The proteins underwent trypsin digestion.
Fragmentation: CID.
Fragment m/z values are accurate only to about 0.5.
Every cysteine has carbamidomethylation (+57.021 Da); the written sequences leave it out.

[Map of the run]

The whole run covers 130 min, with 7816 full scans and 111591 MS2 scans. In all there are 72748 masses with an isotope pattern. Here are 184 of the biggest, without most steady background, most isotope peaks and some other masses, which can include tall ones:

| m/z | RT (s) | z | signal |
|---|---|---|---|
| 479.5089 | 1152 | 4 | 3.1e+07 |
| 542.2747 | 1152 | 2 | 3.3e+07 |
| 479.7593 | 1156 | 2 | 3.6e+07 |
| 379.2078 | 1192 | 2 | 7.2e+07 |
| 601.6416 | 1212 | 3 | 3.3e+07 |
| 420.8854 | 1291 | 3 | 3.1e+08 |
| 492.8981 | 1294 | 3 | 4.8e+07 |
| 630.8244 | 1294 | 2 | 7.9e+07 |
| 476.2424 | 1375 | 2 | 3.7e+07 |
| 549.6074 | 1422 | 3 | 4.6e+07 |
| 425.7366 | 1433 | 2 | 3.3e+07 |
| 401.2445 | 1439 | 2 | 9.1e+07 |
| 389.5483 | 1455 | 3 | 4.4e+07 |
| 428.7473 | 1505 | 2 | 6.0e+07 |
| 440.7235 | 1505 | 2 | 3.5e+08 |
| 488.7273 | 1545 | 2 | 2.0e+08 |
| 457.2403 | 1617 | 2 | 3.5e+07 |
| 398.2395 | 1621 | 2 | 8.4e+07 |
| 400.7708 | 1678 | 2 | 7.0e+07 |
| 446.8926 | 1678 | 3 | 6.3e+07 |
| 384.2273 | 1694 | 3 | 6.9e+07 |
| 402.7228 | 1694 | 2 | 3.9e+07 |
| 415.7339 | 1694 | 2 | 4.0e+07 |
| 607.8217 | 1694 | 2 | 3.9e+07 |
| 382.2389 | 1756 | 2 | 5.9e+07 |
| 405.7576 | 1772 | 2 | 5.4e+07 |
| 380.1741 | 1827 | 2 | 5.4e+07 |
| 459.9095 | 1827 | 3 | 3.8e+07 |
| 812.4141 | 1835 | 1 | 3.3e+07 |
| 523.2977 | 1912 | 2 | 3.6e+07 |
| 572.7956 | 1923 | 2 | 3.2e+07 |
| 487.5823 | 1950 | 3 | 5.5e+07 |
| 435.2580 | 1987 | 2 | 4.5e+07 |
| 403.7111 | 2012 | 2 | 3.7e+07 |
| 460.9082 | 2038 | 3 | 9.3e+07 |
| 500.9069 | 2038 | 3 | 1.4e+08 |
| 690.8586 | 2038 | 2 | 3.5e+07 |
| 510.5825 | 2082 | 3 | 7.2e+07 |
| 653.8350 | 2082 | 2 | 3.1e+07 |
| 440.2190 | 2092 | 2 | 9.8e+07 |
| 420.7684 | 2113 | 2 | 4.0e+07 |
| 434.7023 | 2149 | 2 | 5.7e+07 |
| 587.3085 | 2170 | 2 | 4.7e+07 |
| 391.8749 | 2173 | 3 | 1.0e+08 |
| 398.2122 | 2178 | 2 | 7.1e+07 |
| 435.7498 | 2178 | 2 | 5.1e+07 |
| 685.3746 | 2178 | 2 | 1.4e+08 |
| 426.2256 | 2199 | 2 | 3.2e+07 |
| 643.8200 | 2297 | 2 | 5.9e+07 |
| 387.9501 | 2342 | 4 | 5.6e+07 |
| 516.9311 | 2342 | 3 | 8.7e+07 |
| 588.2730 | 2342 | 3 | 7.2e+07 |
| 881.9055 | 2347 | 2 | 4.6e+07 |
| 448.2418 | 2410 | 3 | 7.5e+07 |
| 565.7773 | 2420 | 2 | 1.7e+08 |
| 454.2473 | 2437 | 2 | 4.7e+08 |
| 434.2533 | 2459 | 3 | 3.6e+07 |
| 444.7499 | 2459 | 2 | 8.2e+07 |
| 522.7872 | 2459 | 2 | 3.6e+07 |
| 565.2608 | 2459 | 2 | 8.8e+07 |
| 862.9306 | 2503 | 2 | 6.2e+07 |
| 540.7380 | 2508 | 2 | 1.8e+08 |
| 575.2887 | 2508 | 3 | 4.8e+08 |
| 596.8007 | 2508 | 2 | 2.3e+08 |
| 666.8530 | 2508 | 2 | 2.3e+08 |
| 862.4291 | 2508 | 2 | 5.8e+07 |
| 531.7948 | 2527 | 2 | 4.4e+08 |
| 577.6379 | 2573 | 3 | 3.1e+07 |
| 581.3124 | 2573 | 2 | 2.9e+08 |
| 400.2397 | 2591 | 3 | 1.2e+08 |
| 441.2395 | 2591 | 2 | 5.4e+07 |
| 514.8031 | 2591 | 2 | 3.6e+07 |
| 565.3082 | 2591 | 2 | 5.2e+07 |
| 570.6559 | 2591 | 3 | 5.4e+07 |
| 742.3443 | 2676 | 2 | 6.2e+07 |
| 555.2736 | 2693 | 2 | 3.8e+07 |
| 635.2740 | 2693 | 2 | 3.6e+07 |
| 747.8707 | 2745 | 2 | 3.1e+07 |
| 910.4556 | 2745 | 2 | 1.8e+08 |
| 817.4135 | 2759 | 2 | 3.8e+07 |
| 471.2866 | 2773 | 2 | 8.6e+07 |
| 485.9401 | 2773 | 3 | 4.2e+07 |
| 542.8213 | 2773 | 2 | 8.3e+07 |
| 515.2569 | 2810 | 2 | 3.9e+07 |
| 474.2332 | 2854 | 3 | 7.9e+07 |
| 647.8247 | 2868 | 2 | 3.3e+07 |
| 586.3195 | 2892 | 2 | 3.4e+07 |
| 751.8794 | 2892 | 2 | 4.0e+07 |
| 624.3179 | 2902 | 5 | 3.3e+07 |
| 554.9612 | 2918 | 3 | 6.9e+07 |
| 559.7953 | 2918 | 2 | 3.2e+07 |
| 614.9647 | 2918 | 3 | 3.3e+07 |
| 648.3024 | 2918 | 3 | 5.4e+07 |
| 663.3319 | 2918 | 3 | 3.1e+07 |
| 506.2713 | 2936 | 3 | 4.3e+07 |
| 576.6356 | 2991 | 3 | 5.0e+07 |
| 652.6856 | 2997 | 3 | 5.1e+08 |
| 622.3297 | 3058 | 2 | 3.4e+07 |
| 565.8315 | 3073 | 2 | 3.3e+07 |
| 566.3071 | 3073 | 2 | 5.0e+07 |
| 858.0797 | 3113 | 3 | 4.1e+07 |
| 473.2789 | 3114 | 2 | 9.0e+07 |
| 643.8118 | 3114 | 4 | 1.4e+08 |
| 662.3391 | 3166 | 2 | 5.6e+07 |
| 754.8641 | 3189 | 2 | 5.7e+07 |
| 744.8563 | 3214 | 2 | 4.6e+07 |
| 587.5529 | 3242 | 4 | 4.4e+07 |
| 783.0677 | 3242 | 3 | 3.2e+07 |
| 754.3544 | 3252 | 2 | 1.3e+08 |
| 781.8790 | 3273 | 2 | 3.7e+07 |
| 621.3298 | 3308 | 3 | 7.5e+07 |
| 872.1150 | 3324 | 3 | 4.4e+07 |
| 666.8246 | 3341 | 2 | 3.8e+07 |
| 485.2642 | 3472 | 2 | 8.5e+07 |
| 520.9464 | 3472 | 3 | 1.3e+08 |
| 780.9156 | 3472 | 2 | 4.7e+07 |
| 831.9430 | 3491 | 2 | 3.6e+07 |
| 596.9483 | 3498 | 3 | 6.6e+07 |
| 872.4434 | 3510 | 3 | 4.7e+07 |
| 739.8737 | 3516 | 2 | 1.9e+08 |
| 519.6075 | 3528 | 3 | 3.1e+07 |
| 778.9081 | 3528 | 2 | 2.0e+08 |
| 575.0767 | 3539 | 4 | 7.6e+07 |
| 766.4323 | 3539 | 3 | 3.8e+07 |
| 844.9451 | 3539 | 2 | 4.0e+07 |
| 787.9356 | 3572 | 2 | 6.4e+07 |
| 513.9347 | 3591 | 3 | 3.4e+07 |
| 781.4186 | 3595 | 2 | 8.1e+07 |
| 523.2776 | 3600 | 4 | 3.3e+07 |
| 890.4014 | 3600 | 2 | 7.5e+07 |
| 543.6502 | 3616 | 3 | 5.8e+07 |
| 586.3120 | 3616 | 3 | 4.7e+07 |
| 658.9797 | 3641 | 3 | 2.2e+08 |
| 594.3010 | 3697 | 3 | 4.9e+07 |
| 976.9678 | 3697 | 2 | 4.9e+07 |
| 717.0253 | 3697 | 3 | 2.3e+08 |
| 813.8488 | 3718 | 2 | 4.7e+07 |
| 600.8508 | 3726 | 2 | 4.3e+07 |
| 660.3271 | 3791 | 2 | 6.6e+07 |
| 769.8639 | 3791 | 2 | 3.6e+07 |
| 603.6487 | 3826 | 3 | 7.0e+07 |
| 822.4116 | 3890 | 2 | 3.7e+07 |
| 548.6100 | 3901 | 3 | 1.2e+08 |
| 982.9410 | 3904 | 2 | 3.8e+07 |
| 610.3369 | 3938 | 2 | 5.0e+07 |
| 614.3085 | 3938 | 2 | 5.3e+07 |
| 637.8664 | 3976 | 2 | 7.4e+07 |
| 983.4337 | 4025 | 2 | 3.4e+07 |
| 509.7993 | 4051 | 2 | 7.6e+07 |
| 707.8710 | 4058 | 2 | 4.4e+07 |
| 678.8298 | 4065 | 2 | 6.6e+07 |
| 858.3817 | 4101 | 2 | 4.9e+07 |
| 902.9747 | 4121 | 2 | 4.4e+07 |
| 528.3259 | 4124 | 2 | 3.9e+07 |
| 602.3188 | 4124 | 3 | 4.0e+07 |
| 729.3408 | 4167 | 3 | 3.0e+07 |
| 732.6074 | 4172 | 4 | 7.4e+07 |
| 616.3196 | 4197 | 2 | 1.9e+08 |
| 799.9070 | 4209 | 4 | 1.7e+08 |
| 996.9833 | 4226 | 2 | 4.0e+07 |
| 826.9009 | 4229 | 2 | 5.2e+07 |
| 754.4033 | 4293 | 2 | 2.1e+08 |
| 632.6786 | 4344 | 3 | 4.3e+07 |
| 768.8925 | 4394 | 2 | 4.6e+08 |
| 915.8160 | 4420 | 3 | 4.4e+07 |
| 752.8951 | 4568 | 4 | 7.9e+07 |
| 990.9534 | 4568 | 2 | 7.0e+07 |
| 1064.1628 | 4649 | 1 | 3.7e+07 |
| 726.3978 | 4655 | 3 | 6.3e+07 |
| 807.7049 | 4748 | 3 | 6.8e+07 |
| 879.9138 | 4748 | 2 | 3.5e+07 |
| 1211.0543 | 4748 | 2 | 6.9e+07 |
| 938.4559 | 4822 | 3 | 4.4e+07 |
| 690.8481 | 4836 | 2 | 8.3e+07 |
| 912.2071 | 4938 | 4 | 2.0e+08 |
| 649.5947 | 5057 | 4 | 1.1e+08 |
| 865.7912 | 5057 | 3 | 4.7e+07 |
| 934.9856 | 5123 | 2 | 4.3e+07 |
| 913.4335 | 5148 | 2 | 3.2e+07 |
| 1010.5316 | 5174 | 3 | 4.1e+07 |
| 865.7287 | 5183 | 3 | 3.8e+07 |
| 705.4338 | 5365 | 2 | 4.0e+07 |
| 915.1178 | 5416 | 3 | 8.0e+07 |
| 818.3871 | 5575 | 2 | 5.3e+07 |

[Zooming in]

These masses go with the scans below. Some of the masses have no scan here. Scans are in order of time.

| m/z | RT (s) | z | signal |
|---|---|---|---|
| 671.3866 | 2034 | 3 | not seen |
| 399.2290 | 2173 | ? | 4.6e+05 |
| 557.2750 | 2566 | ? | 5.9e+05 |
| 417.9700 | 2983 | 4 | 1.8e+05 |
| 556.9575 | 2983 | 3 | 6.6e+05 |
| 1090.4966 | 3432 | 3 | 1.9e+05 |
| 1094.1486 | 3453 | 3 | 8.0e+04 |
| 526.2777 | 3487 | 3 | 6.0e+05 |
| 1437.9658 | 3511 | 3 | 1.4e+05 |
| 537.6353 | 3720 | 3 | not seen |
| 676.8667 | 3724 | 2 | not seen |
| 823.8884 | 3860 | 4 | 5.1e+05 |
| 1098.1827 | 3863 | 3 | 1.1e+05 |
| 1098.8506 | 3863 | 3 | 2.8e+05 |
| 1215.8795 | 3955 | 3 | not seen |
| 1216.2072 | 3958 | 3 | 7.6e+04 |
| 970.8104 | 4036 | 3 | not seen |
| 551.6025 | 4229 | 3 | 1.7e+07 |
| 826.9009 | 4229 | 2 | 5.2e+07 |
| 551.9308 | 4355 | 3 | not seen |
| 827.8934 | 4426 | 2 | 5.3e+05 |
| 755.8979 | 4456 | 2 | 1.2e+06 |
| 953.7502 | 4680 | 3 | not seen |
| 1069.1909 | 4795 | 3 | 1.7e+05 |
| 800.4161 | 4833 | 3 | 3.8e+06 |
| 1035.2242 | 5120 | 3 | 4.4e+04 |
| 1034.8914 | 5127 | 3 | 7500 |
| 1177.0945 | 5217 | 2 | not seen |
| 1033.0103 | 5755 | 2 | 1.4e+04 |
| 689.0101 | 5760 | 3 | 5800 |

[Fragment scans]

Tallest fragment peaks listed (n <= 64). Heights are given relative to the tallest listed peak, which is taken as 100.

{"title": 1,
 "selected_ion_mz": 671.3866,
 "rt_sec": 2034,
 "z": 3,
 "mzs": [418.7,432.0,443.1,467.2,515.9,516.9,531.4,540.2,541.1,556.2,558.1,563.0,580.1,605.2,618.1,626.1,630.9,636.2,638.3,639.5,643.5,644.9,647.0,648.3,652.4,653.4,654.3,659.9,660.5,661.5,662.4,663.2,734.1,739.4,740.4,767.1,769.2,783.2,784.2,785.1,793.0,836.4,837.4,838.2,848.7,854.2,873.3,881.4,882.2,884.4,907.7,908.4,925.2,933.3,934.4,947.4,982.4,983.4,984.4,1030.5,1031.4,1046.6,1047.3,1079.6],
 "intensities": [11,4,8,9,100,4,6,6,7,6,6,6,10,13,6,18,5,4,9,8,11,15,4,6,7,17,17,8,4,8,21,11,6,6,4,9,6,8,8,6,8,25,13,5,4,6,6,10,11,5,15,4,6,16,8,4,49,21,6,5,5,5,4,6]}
Candidate: VVTKPKEEAPPPPVPEVAK [near certain]
Peak assignments:
y(7) 739.4
y(8) 836.4
y(8)(2+) 418.7
y(9)(2+) 467.2
y(10) 1030.5
y(10)(2+) 515.9
y(15)(2+) 793.0
y(17)(2+) 907.7
y(18)(3+) 638.3
b(6) 653.4
b(9) 982.4
b(10) 1079.6
b(10)(2+) 540.2
y(9) or b(18)(2+) 933.3
y(8)+i 837.4
b(9)+i 983.4

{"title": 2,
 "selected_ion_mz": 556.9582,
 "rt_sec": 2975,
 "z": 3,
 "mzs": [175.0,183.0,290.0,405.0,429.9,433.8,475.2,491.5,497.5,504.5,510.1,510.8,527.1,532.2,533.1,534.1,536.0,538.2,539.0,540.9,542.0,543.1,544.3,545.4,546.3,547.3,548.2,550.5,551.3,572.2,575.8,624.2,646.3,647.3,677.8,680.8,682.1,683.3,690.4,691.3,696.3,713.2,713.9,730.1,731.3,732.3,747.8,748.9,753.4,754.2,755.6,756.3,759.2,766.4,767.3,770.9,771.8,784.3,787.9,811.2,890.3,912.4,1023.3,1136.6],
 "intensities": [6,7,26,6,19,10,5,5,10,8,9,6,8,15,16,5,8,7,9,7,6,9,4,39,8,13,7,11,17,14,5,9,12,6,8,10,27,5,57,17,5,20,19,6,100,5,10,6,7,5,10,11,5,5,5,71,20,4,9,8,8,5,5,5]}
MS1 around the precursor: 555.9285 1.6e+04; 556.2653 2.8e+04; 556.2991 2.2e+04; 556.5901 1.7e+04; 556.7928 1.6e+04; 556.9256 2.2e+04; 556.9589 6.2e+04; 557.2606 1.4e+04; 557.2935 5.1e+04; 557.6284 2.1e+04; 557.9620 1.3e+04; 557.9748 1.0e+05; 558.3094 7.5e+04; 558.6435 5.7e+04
Candidate: KDAGFYEVILKDDR [near certain]
Peak assignments:
y(1) 175.0
y(2) 290.0
y(3) 405.0
y(4) 533.1
y(5) 646.3
y(6) 759.2
y(7)(2+) 429.9
y(9)(2+) 575.8
y(11)(2+) 677.8
y(12)(2+) 713.2
y(13)(2+) 770.9
b(6) 682.1
b(7) 811.2
b(9) 1023.3
b(10) 1136.6
b(12)(2+) 690.4
b(13)(2+) 747.8
b(11)-NH3(2+) or b(11)-H2O(2+) 624.2
precursor-H2O(3+) 551.3
y(4)+i 534.1
y(5)+i 647.3

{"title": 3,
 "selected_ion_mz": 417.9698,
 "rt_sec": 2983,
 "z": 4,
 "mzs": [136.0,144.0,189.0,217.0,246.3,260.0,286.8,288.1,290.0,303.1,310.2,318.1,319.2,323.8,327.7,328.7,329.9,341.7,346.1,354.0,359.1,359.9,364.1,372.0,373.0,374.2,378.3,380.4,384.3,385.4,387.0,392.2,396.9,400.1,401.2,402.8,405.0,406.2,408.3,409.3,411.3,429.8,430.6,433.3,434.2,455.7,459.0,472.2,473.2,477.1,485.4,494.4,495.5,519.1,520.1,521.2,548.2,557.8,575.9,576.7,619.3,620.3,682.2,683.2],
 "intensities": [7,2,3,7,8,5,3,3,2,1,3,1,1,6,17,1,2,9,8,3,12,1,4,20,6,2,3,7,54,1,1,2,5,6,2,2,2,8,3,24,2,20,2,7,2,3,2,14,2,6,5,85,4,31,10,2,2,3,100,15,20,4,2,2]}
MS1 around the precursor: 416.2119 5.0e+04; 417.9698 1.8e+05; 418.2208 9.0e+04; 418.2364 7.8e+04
Same neutral mass as scan 2, at another charge and at about the same time. Shared peaks include scan 2's b(6), y(2), y(7)(2+) and y(9)(2+).
Candidate: KDAGFYEVILKDDR [near certain]
Peak assignments:
y(2) 290.0
y(7)(2+) 429.8
y(8)(2+) 494.4
y(9)(2+) 575.9
y(9)(3+) 384.3
b(4) 372.0
b(5) 519.1
b(6) 682.2
b(6)(2+) 341.7
b(7)(2+) 406.2
imm(Y) 136.0
b(4)+i 373.0
b(5)+i 520.1

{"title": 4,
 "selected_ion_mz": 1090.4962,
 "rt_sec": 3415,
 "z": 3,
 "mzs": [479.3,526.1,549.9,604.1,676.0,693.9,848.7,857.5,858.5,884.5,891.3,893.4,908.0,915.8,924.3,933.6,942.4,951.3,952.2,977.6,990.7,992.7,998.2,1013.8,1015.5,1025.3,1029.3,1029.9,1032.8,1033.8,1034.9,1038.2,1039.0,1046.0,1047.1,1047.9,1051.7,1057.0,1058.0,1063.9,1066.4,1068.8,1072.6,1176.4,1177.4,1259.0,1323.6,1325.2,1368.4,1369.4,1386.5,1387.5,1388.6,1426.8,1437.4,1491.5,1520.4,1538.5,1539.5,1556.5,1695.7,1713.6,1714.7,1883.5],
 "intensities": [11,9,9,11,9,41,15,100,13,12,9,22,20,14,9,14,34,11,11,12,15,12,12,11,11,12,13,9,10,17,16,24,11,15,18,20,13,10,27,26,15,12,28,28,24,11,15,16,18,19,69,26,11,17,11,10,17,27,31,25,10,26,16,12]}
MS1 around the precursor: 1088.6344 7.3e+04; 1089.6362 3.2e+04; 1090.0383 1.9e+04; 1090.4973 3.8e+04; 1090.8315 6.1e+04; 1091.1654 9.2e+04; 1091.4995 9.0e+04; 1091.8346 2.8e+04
Candidate: RS[Phospho]NSVDTGPSSSLSTPTEPLSPTSSLGEERN [long shot]; RSNS[Phospho]VDTGPSSSLSTPTEPLSPTSSLGEERN [long shot]; RSNSVDTGPS[Phospho]SSLSTPTEPLSPTSSLGEERN [long shot]; RSNSVDTGPSS[Phospho]SLSTPTEPLSPTSSLGEERN [long shot]
Localization is not certain.
Peak assignments, assuming the first:
y(5) 604.1
y(8) 891.3
y(11) 1176.4
y(13) 1386.5
y(13)(2+) 693.9
y(16) 1713.6
y(16)(2+) 857.5
y(17)(2+) 908.0
y(18)(2+) 951.3
y(20)(2+) 1051.7
y(26)(2+) 1323.6
b(13) 1368.4
b(15) 1556.5
b(18) 1883.5
b(18)(2+) 942.4
b(19)(2+) 990.7
b(20)(2+) 1047.9
b(28)(2+) 1426.8
b(29)(2+) 1491.5
y(16)-H2O 1695.7
b(5)-H3PO4 526.1
b(14)-H2O 1437.4
b(15)-H2O 1538.5
b(18)-H3PO4(2+) 893.4
b(20)-H3PO4(2+) 998.2
precursor-H3PO4(3+) 1058.0
y(11)+i 1177.4
y(13)+i 1387.5
y(16)+i 1714.7

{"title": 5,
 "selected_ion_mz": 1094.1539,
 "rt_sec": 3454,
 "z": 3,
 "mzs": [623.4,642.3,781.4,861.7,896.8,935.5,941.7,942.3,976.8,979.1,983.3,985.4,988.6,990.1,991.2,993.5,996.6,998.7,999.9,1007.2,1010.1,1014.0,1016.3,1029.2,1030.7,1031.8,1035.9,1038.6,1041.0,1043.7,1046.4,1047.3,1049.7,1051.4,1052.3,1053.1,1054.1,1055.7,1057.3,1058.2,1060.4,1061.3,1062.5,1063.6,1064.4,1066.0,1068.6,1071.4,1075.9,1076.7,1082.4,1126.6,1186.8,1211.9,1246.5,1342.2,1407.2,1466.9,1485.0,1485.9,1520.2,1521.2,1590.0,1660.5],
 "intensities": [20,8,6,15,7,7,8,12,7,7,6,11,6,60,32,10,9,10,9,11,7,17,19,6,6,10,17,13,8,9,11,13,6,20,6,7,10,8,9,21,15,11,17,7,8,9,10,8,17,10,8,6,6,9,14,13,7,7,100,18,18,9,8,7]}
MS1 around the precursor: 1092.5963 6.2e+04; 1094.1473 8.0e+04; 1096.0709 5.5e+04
Candidate: QLAPGMVQQMQSVCSDCNGEGEVIN[Deamidated]EKDR [long shot]; QLAPGMVQQMQSVCSDCN[Deamidated]GEGEVINEKDR [long shot]
Localization is not certain.
Peak assignments, assuming the first:
y(9) 1060.4
y(11) 1246.5
y(15)(2+) 861.7
y(16)(2+) 942.3
y(23)(2+) 1342.2
y(26)(2+) 1485.0
y(26)(3+) 990.1
y(27)(2+) 1520.2
y(27)(3+) 1014.0
b(19)(2+) 1046.4
b(9)-H2O 935.5
y(9)+i 1061.3

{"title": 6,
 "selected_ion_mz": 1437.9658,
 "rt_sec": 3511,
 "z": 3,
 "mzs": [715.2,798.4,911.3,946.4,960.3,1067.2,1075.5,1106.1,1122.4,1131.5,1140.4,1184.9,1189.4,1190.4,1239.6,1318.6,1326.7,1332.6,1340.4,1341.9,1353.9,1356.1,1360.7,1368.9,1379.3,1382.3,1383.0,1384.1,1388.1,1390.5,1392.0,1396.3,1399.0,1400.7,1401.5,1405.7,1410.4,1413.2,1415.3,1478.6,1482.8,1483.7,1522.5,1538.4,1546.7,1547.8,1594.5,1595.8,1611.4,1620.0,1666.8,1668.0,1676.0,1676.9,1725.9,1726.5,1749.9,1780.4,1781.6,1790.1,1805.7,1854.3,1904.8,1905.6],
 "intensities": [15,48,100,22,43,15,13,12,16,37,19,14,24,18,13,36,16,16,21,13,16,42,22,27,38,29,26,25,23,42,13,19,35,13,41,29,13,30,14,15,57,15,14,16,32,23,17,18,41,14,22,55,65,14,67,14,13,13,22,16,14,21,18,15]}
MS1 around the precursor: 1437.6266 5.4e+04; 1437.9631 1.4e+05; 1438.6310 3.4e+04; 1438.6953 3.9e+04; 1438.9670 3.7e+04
Candidate: VEDSSANEEYEPELITNKLKWECNDAEGEFYNMTEK [toss-up]
Peak assignments:
y(11) 1318.6
y(19)(3+) 798.4
y(22)(2+) 1360.7
y(26)(2+) 1594.5
y(27)(2+) 1676.0
y(29)(2+) 1805.7
b(12)-H2O 1332.6

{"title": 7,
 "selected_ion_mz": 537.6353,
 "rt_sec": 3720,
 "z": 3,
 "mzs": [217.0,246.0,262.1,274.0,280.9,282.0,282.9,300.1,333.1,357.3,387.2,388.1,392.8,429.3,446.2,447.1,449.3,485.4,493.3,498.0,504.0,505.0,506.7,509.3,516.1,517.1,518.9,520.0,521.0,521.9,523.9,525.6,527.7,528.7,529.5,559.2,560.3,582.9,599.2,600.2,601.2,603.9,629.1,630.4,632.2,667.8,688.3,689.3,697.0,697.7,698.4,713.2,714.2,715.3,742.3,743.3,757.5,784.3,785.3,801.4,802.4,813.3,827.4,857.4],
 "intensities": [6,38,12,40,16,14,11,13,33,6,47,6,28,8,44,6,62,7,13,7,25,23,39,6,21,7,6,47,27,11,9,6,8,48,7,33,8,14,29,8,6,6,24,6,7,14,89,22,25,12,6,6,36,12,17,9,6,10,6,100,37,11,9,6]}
Candidate: no confident match

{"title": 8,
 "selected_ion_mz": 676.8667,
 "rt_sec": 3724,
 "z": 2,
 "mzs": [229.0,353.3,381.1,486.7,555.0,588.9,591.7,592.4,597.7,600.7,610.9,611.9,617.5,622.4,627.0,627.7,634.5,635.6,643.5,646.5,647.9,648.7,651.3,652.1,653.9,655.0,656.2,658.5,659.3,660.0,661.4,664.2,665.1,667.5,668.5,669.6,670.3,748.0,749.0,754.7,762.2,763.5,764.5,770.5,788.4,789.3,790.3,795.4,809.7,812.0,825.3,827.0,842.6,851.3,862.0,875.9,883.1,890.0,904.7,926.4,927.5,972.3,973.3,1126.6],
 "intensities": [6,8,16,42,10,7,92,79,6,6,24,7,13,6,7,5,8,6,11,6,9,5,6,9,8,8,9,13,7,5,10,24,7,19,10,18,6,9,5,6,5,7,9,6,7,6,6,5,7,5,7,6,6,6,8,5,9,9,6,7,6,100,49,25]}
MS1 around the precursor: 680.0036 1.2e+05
Candidate: GIPIPITPEMER [very likely]
Peak assignments:
y(5) 661.4
y(8) 972.3
y(8)(2+) 486.7
y(10)(2+) 591.7
b(4) 381.1
a(4) 353.3
y(8)+i 973.3

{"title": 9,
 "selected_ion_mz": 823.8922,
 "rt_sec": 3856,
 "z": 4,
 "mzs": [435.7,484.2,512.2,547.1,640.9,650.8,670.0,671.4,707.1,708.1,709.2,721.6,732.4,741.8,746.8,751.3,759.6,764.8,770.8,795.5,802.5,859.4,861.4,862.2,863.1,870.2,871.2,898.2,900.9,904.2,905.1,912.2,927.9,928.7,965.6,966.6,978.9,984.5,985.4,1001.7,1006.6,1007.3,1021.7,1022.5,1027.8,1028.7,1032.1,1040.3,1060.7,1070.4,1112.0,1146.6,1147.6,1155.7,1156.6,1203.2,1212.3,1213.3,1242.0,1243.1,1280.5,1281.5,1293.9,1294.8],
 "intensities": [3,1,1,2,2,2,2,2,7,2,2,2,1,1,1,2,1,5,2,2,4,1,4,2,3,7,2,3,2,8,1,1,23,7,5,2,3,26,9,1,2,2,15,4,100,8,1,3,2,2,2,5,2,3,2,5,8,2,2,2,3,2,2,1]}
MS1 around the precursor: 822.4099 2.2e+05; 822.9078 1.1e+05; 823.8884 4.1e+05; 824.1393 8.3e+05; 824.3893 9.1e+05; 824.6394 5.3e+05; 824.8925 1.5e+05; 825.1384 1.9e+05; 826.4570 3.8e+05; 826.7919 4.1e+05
Candidate: LVEGLAQVPQGHCEEHLDPLSIYCEQDR [near certain]
Peak assignments:
y(4) 547.1
y(5) 707.1
y(6) 870.2
y(6)(2+) 435.7
y(8) 1070.4
y(10) 1280.5
y(10)(2+) 640.9
y(20)(2+) 1242.0
y(23)(3+) 927.9
y(25)(3+) 984.5
y(26)(3+) 1027.8
b(21)(2+) 1155.7
b(22)(2+) 1212.3
y(26)-H2O(3+) 1021.7
y(5)+i 708.1
y(6)+i 871.2
y(10)+i 1281.5

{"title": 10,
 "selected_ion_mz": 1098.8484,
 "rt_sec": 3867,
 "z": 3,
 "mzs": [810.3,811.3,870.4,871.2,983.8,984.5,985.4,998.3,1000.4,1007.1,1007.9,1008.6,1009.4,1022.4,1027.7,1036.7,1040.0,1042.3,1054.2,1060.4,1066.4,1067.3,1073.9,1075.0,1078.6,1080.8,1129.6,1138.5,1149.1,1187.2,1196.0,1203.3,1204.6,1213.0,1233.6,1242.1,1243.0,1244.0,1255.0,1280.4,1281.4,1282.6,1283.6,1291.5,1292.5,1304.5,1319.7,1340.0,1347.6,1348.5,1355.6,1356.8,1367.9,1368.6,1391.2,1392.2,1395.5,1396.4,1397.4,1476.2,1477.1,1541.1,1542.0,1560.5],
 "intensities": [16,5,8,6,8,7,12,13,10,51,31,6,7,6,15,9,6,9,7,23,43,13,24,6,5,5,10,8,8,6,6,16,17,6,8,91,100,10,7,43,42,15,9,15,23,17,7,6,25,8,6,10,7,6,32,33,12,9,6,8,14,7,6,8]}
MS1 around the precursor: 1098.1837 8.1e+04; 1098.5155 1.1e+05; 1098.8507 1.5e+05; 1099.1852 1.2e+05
Candidate: LVEGLAQVPQ[Deamidated]GHCEEHLDPLSIYCEQDR as its M+1 isotope [toss-up]; LVEGLAQVPQGHCEEHLDPLSIYCEQ[Deamidated]DR as its M+1 isotope [long shot]; LVEGLAQVPQ[Deamidated]GHCEEHLDPLSIYCEQ[Deamidated]DR [long shot]
Either deamidation, or the instrument picked a heavier isotope.
Peak assignments, assuming the first:
y(6) 870.4
y(10) 1280.4
y(11) 1395.5
y(18)(2+) 1129.6
y(20)(2+) 1242.1
y(21)(2+) 1292.5
y(23)(2+) 1391.2
y(25)(2+) 1477.1
y(26)(2+) 1541.1
b(8) 810.3
b(18)(2+) 1007.1
y(20)-H2O(2+) 1233.6
b(18)-H2O(2+) 998.3
b(8)+i 811.3
y(10)+i 1281.4
y(11)+i 1396.4

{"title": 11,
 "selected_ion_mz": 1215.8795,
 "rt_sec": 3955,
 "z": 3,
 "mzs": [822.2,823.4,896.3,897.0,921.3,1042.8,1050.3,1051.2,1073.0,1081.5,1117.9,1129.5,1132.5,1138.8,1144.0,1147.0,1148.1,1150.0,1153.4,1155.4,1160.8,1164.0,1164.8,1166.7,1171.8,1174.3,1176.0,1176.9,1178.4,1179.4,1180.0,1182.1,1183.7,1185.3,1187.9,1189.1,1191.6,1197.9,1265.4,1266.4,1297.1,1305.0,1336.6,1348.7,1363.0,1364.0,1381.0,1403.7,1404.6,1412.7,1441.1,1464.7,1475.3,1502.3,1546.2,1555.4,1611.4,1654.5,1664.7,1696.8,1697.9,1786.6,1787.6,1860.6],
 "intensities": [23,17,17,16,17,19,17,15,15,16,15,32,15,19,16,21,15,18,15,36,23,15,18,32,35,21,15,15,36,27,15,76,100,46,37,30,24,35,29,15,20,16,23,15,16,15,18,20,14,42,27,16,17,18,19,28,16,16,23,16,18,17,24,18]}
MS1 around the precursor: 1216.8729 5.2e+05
Candidate: THTLTVMTDEQEDEGVYTCVATNEVGEVESSSK [very likely]
Peak assignments:
y(8) 822.2
y(9) 921.3
y(10) 1050.3
y(12) 1265.4
y(13) 1336.6
y(16) 1696.8
y(20)(2+) 1073.0
y(25)(2+) 1381.0
b(10) 1129.5
b(16) 1786.6
b(20)(2+) 1155.4
b(24)(2+) 1363.0
b(25)(2+) 1412.7
b(26)(2+) 1441.1
b(28)(2+) 1555.4
b(25)-H2O(2+) 1403.7
b(31)-H2O(2+) 1697.9
b(21)-H2O(2+) or y(32)(3+) 1182.1
y(12)+i 1266.4

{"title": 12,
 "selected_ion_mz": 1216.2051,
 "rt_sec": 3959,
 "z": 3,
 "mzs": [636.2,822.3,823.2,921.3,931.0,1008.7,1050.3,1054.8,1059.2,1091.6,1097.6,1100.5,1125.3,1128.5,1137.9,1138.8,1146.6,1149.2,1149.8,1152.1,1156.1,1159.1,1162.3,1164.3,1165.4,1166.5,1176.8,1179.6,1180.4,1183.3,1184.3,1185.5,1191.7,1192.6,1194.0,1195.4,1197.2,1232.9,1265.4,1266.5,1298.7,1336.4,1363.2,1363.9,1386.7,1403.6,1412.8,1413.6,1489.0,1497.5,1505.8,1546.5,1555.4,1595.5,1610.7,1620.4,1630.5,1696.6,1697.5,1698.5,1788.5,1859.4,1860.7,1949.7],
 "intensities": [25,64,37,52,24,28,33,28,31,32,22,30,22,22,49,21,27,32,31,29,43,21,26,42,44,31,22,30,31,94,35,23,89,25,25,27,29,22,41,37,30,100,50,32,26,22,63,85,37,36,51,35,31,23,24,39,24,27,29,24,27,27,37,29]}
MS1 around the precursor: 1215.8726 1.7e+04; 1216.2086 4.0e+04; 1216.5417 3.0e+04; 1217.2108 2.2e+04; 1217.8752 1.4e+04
Candidate: THTLTVMTDEQEDEGVYTCVATNEVGEVESSSK as its M+1 isotope [very likely]
Peak assignments:
y(6) 636.2
y(8) 822.3
y(9) 921.3
y(10) 1050.3
y(11) 1164.3
y(12) 1265.4
y(13) 1336.4
y(15) 1595.5
y(16) 1696.6
y(19)(2+) 1008.7
y(22)(2+) 1195.4
y(27)(2+) 1497.5
y(28)(2+) 1546.5
b(14) 1630.5
b(17) 1949.7
b(23)(2+) 1298.7
b(24)(2+) 1363.2
b(25)(2+) 1412.8
b(27)(2+) 1505.8
b(28)(2+) 1555.4
b(25)-H2O(2+) 1403.6
b(29)-H2O(2+) 1610.7
b(22)-NH3(2+) or b(22)-H2O(2+) 1232.9
y(8)+i 823.2
y(12)+i 1266.5
y(16)+i 1697.5

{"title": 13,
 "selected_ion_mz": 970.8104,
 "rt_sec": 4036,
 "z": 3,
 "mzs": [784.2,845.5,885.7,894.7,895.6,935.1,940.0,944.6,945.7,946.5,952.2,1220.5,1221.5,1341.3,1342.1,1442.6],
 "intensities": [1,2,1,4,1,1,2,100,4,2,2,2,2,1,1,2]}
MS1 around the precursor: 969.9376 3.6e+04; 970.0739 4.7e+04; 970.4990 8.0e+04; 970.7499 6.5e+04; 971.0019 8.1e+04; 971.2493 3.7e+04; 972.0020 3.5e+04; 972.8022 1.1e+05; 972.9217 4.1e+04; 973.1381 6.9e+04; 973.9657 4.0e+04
Candidate: no confident match

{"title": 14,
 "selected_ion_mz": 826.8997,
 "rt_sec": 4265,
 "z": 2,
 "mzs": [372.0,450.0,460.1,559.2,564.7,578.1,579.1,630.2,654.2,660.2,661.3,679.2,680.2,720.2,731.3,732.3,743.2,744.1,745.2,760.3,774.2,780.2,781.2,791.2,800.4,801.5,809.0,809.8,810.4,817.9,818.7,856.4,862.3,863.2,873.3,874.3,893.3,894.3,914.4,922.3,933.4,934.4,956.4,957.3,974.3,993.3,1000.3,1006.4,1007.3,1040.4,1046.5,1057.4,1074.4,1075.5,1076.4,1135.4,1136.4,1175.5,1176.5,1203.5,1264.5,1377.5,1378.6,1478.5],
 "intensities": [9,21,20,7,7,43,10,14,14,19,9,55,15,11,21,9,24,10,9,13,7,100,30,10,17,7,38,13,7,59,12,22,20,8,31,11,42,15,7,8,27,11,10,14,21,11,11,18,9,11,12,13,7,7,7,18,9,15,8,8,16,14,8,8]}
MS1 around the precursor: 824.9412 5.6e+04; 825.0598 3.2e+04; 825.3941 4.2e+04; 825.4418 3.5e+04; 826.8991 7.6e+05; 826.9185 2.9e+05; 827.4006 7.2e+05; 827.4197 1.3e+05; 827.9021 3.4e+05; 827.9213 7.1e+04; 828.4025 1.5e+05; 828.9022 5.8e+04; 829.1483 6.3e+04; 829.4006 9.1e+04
Candidate: QFLEELLTTQCDR [near certain]
Peak assignments:
y(3) 450.0
y(4) 578.1
y(5) 679.2
y(6) 780.2
y(7) 893.3
y(8) 1006.4
y(9) 1135.4
y(10) 1264.5
y(11) 1377.5
b(6) 760.3
b(7) 873.3
b(8) 974.3
b(10) 1203.5
b(12) 1478.5
y(9)-H2O(2+) 559.2
b(3)-NH3 372.0
b(5)-NH3 630.2
b(6)-NH3 743.2
b(7)-NH3 856.4
b(8)-H2O 956.4
b(8)-NH3 957.3
b(9)-H2O 1057.4
a(10) 1175.5
precursor-H2O(2+) 817.9
y(4)+i 579.1
y(5)+i 680.2
b(6)-NH3+i 744.1
y(6)+i 781.2
b(7)+i 874.3
y(7)+i 894.3
y(8)+i 1007.3
y(9)+i 1136.4
y(11)+i 1378.6

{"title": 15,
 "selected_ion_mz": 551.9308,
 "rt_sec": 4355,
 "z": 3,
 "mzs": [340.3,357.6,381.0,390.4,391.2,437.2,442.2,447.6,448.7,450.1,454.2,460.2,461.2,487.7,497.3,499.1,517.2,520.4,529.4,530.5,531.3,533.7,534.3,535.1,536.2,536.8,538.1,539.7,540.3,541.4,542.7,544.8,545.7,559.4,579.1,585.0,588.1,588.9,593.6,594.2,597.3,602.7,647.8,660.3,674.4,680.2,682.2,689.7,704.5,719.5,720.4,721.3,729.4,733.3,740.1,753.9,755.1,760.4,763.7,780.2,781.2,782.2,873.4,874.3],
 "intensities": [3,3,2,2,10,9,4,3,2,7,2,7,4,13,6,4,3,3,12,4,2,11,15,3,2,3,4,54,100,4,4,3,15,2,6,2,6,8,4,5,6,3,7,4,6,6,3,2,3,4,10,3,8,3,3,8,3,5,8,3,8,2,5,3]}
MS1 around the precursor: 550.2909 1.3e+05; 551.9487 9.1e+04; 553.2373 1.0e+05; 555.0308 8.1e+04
Against scan 14, this peptide measures about 0.99 Da heavier. The peaks in common include scan 14's b(6), b(7) and y(3).
Candidate: QFLEELLTTQ[Deamidated]CDR [likely]
Peak assignments:
y(3) 450.1
y(4) 579.1
y(5) 680.2
y(6) 781.2
y(6)(2+) 391.2
b(6) 760.4
b(7) 873.4
b(7)(2+) 437.2
b(8)(2+) 487.7
b(9)-H2O(2+) 529.4
y(6)+i 782.2
b(7)+i 874.3

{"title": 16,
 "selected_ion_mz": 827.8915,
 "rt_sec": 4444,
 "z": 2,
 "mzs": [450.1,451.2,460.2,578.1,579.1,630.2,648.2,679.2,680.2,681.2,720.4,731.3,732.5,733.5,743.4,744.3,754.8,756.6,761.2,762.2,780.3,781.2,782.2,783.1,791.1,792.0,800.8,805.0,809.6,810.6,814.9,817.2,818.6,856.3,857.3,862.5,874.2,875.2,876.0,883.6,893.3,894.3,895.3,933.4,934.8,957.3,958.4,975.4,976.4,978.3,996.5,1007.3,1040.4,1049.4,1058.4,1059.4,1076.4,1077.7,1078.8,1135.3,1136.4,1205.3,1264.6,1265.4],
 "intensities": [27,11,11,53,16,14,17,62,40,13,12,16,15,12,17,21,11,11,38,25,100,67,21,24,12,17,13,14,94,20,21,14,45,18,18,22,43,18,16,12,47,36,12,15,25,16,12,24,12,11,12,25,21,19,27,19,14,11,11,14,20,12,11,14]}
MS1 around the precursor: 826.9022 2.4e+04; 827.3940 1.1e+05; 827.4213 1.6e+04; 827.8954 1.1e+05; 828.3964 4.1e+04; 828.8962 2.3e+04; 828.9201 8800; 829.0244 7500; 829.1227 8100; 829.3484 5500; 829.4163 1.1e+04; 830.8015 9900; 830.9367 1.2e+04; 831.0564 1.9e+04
Candidate: Q[Deamidated]FLEELLTTQCDR as its M+1 isotope [very likely]
Peak assignments:
y(3) 450.1
y(4) 578.1
y(5) 679.2
y(6) 780.3
y(7) 893.3
y(9) 1135.3
y(10) 1264.6
b(5) 648.2
b(6) 761.2
b(7) 874.2
b(8) 975.4
b(9) 1076.4
b(5)-H2O 630.2
b(7)-H2O 856.3
b(7)-NH3 857.3
b(9)-H2O 1058.4
precursor-H2O(2+) 818.6
y(3)+i 451.2
y(4)+i 579.1
b(7)+i 875.2
b(8)+i 976.4

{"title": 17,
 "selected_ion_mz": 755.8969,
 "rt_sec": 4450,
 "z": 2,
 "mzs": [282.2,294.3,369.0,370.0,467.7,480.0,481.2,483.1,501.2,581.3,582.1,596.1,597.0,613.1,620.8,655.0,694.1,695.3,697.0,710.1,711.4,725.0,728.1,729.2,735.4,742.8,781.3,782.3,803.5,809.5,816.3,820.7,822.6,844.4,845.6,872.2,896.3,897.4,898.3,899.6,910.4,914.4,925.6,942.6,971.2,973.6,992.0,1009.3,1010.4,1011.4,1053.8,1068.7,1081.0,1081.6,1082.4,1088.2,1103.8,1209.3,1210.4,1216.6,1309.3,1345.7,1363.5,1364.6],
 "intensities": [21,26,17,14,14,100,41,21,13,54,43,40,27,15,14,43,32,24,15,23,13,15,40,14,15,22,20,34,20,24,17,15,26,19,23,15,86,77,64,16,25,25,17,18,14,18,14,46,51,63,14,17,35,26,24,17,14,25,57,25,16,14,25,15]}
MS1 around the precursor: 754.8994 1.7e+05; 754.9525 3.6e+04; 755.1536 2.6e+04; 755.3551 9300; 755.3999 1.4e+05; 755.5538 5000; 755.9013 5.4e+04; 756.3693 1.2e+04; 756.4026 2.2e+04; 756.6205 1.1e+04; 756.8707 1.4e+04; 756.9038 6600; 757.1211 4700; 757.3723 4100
Candidate: none found

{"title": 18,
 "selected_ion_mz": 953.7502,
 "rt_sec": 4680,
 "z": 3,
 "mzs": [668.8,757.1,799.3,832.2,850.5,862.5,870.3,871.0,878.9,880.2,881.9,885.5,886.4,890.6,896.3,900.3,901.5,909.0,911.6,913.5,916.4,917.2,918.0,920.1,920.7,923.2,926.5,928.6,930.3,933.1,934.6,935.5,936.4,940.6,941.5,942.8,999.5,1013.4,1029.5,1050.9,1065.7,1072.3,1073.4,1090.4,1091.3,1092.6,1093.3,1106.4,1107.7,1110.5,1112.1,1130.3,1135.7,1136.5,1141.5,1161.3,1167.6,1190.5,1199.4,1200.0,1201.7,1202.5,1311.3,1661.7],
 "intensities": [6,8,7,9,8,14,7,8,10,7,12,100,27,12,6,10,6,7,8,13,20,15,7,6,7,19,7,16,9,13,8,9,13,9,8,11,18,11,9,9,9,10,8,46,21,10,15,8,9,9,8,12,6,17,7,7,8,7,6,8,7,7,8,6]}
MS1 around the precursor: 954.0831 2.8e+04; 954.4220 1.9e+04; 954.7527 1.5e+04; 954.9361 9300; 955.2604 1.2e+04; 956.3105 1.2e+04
Candidate: ADSAIMSWDIPEDDGGGEITCYSIEK [very likely]
Peak assignments:
y(6) 799.3
y(7) 900.3
y(8) 1013.4
y(10) 1199.4
y(16)(2+) 885.5
y(18)(2+) 999.5
y(20)(2+) 1136.5
y(21)(2+) 1201.7
b(10) 1090.4
b(10)-H2O 1072.3
b(17)-H2O(2+) 850.5
y(7)+i 901.5
b(10)-H2O+i 1073.4
b(10)+i 1091.3

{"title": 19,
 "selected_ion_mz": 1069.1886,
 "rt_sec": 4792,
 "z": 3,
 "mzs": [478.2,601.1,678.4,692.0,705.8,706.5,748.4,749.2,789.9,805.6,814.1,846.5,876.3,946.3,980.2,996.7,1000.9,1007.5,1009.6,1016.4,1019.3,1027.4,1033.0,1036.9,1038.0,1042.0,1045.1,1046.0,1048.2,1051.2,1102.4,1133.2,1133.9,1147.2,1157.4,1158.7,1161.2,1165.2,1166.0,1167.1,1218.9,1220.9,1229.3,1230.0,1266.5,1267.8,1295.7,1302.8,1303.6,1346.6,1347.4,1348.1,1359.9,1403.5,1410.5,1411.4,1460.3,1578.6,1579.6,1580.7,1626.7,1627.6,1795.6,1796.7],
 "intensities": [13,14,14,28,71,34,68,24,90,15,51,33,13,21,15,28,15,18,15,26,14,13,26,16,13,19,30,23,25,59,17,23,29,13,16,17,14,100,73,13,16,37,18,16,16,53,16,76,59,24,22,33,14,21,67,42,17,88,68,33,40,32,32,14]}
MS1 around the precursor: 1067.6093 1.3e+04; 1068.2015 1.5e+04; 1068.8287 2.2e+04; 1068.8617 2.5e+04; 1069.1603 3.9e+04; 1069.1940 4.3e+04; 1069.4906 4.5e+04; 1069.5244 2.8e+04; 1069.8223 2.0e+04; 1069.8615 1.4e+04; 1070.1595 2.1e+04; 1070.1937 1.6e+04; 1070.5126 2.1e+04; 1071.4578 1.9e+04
Candidate: HLDTEVNEVYISLLPAPPDPEEEEEIAR as its M+1 isotope [long shot]; HLDTEVN[Deamidated]EVYISLLPAPPDPEEEEEIAR [long shot]
Peak assignments, assuming the first:
y(12) 1410.5
y(12)(2+) 705.8
y(14) 1578.6
y(14)(2+) 789.9
y(15)(2+) 846.5
y(20)(2+) 1133.9
b(10)(2+) 601.1
b(14) 1626.7
b(14)(2+) 814.1
b(21)(2+) 1165.2
b(22)(2+) 1230.0
b(9)-H2O 1019.3
y(17)(2+) or b(17)(2+) 946.3
y(12)+i 1411.4
y(14)+i 1579.6
b(14)+i 1627.6

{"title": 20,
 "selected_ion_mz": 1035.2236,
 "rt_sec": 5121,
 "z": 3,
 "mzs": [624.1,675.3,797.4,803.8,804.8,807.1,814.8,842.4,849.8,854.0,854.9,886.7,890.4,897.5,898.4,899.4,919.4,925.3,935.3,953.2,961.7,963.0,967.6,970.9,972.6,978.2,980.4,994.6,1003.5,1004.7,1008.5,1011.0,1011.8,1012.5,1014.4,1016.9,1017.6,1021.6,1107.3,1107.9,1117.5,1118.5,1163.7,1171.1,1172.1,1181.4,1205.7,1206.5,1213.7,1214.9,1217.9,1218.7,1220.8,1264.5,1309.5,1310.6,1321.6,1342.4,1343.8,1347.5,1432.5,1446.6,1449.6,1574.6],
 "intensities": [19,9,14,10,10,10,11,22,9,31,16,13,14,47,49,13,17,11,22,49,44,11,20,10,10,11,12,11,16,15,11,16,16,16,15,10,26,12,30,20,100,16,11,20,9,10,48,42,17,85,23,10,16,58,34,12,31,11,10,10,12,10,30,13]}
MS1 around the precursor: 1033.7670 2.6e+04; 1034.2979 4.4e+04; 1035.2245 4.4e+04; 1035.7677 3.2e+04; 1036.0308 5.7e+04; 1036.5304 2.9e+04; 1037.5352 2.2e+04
Candidate: AFLLMVSQYQQPQENEVAVLLKPISEK as its M+1 isotope [likely]
Peak assignments:
y(16)(2+) 897.5
y(17)(2+) 961.7
y(19)(2+) 1107.3
y(20)(2+) 1171.1
y(21)(2+) 1214.9
y(22)(2+) 1264.5
b(6) 675.3
b(8) 890.4
b(11) 1309.5
b(17)(2+) 1003.5
b(17)-H2O(2+) 994.6
b(11)+i 1310.6

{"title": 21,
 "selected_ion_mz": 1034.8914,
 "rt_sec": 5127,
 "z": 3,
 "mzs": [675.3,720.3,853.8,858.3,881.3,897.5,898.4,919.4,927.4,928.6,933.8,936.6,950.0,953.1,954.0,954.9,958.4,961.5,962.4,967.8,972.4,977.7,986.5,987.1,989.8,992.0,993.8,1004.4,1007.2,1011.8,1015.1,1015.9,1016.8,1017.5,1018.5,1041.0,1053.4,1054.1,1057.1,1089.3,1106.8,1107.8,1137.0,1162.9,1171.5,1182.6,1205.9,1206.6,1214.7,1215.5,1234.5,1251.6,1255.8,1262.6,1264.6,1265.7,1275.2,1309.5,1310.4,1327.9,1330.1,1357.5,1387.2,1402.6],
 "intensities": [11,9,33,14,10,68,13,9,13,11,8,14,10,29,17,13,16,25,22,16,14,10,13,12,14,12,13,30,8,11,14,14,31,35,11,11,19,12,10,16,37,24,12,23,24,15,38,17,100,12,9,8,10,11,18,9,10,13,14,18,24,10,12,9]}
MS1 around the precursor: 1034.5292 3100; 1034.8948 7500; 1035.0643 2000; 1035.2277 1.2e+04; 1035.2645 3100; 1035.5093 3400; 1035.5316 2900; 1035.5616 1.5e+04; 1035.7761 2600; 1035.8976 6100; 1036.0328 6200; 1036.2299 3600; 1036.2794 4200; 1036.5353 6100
Candidate: AFLLMVSQYQQPQENEVAVLLKPISEK [very likely]
Peak assignments:
y(16)(2+) 897.5
y(17)(2+) 961.5
y(19)(2+) 1106.8
y(21)(2+) 1214.7
b(6) 675.3
b(11) 1309.5
y(18)-H2O(2+) 1016.8
y(21)-H2O(2+) 1205.9

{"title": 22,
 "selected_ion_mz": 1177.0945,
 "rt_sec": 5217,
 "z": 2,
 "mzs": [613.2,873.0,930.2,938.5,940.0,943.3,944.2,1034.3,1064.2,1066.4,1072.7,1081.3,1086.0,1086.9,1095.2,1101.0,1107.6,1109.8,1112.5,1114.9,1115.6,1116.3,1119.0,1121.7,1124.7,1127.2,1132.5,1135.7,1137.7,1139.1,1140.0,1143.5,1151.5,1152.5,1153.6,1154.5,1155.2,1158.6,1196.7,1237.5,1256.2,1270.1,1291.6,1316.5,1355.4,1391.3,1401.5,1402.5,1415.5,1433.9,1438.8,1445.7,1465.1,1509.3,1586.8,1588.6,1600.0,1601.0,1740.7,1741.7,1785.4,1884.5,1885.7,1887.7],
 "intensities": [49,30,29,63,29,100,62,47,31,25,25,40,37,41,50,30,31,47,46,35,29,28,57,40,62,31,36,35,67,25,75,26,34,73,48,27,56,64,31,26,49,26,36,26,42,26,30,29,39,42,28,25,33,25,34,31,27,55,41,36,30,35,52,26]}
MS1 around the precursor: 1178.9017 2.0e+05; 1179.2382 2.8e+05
Candidate: AILGLPN[Deamidated]SVEEMCPDIPVLER [toss-up]
Peak assignments:
y(5) 613.2
y(8) 938.5
y(13) 1586.8
y(16) 1885.7
y(16)(2+) 943.3
b(11) 1124.7
b(13) 1415.5
b(16) 1740.7
b(12)-H2O 1237.5
b(16)+i 1741.7

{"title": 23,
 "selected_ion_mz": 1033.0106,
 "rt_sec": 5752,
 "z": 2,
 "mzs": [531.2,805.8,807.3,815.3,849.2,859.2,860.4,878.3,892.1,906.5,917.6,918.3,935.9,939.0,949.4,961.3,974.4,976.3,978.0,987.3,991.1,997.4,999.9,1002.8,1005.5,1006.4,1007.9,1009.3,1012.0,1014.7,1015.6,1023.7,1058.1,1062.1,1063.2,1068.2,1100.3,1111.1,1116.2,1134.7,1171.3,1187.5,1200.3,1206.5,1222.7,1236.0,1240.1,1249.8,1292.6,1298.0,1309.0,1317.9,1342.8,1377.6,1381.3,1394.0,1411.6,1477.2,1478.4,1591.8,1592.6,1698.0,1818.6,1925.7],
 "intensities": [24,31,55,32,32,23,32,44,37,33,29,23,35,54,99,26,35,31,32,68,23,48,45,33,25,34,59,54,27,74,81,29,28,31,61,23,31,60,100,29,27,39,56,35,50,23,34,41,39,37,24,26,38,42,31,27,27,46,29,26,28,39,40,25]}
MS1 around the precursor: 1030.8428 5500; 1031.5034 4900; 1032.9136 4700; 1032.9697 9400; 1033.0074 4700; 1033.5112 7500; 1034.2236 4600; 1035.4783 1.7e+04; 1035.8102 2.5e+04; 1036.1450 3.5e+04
Candidate: EMNVLTEWLAATDTELTK [very likely]
Peak assignments:
y(7) 807.3
y(8) 878.3
y(9) 949.4
y(12) 1377.6
y(14) 1591.8
b(10) 1187.5
precursor-H2O(2+) 1023.7
y(14)+i 1592.6

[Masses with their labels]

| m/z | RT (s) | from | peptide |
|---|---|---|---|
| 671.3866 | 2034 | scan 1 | VVTKPKEEAPPPPVPEVAK |
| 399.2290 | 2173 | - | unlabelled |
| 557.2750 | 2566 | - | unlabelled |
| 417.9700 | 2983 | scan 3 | KDAGFYEVILKDDR |
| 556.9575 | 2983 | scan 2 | KDAGFYEVILKDDR |
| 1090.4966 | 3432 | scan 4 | RS[Phospho]NSVDTGPSSSLSTPTEPLSPTSSLGEERN (only a guess) |
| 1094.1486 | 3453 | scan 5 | QLAPGMVQQMQSVCSDCNGEGEVIN[Deamidated]EKDR (only a guess) |
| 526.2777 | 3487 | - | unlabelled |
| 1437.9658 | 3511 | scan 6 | VEDSSANEEYEPELITNKLKWECNDAEGEFYNMTEK (uncertain) |
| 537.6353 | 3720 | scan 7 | unlabelled |
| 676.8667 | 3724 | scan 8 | GIPIPITPEMER |
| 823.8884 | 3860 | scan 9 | LVEGLAQVPQGHCEEHLDPLSIYCEQDR |
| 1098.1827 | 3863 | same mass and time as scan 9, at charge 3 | LVEGLAQVPQGHCEEHLDPLSIYCEQDR |
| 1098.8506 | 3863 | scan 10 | LVEGLAQVPQ[Deamidated]GHCEEHLDPLSIYCEQDR as its M+1 isotope (only a guess) |
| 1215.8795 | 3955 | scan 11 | THTLTVMTDEQEDEGVYTCVATNEVGEVESSSK |
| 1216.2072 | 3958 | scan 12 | THTLTVMTDEQEDEGVYTCVATNEVGEVESSSK as its M+1 isotope |
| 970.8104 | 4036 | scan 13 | unlabelled |
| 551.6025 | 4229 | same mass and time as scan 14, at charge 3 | QFLEELLTTQCDR |
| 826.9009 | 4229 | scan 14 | QFLEELLTTQCDR |
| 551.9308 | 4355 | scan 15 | QFLEELLTTQ[Deamidated]CDR (uncertain) |
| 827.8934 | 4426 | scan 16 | Q[Deamidated]FLEELLTTQCDR as its M+1 isotope |
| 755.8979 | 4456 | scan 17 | unlabelled |
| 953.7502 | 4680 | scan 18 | ADSAIMSWDIPEDDGGGEITCYSIEK |
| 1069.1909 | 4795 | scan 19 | HLDTEVNEVYISLLPAPPDPEEEEEIAR as its M+1 isotope (only a guess) |
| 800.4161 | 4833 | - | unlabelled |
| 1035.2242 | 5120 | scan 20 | AFLLMVSQYQQPQENEVAVLLKPISEK as its M+1 isotope (uncertain) |
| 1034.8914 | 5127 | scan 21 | AFLLMVSQYQQPQENEVAVLLKPISEK |
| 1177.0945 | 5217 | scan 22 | AILGLPN[Deamidated]SVEEMCPDIPVLER (uncertain) |
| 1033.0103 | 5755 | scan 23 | EMNVLTEWLAATDTELTK |
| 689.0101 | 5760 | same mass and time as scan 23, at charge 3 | EMNVLTEWLAATDTELTK |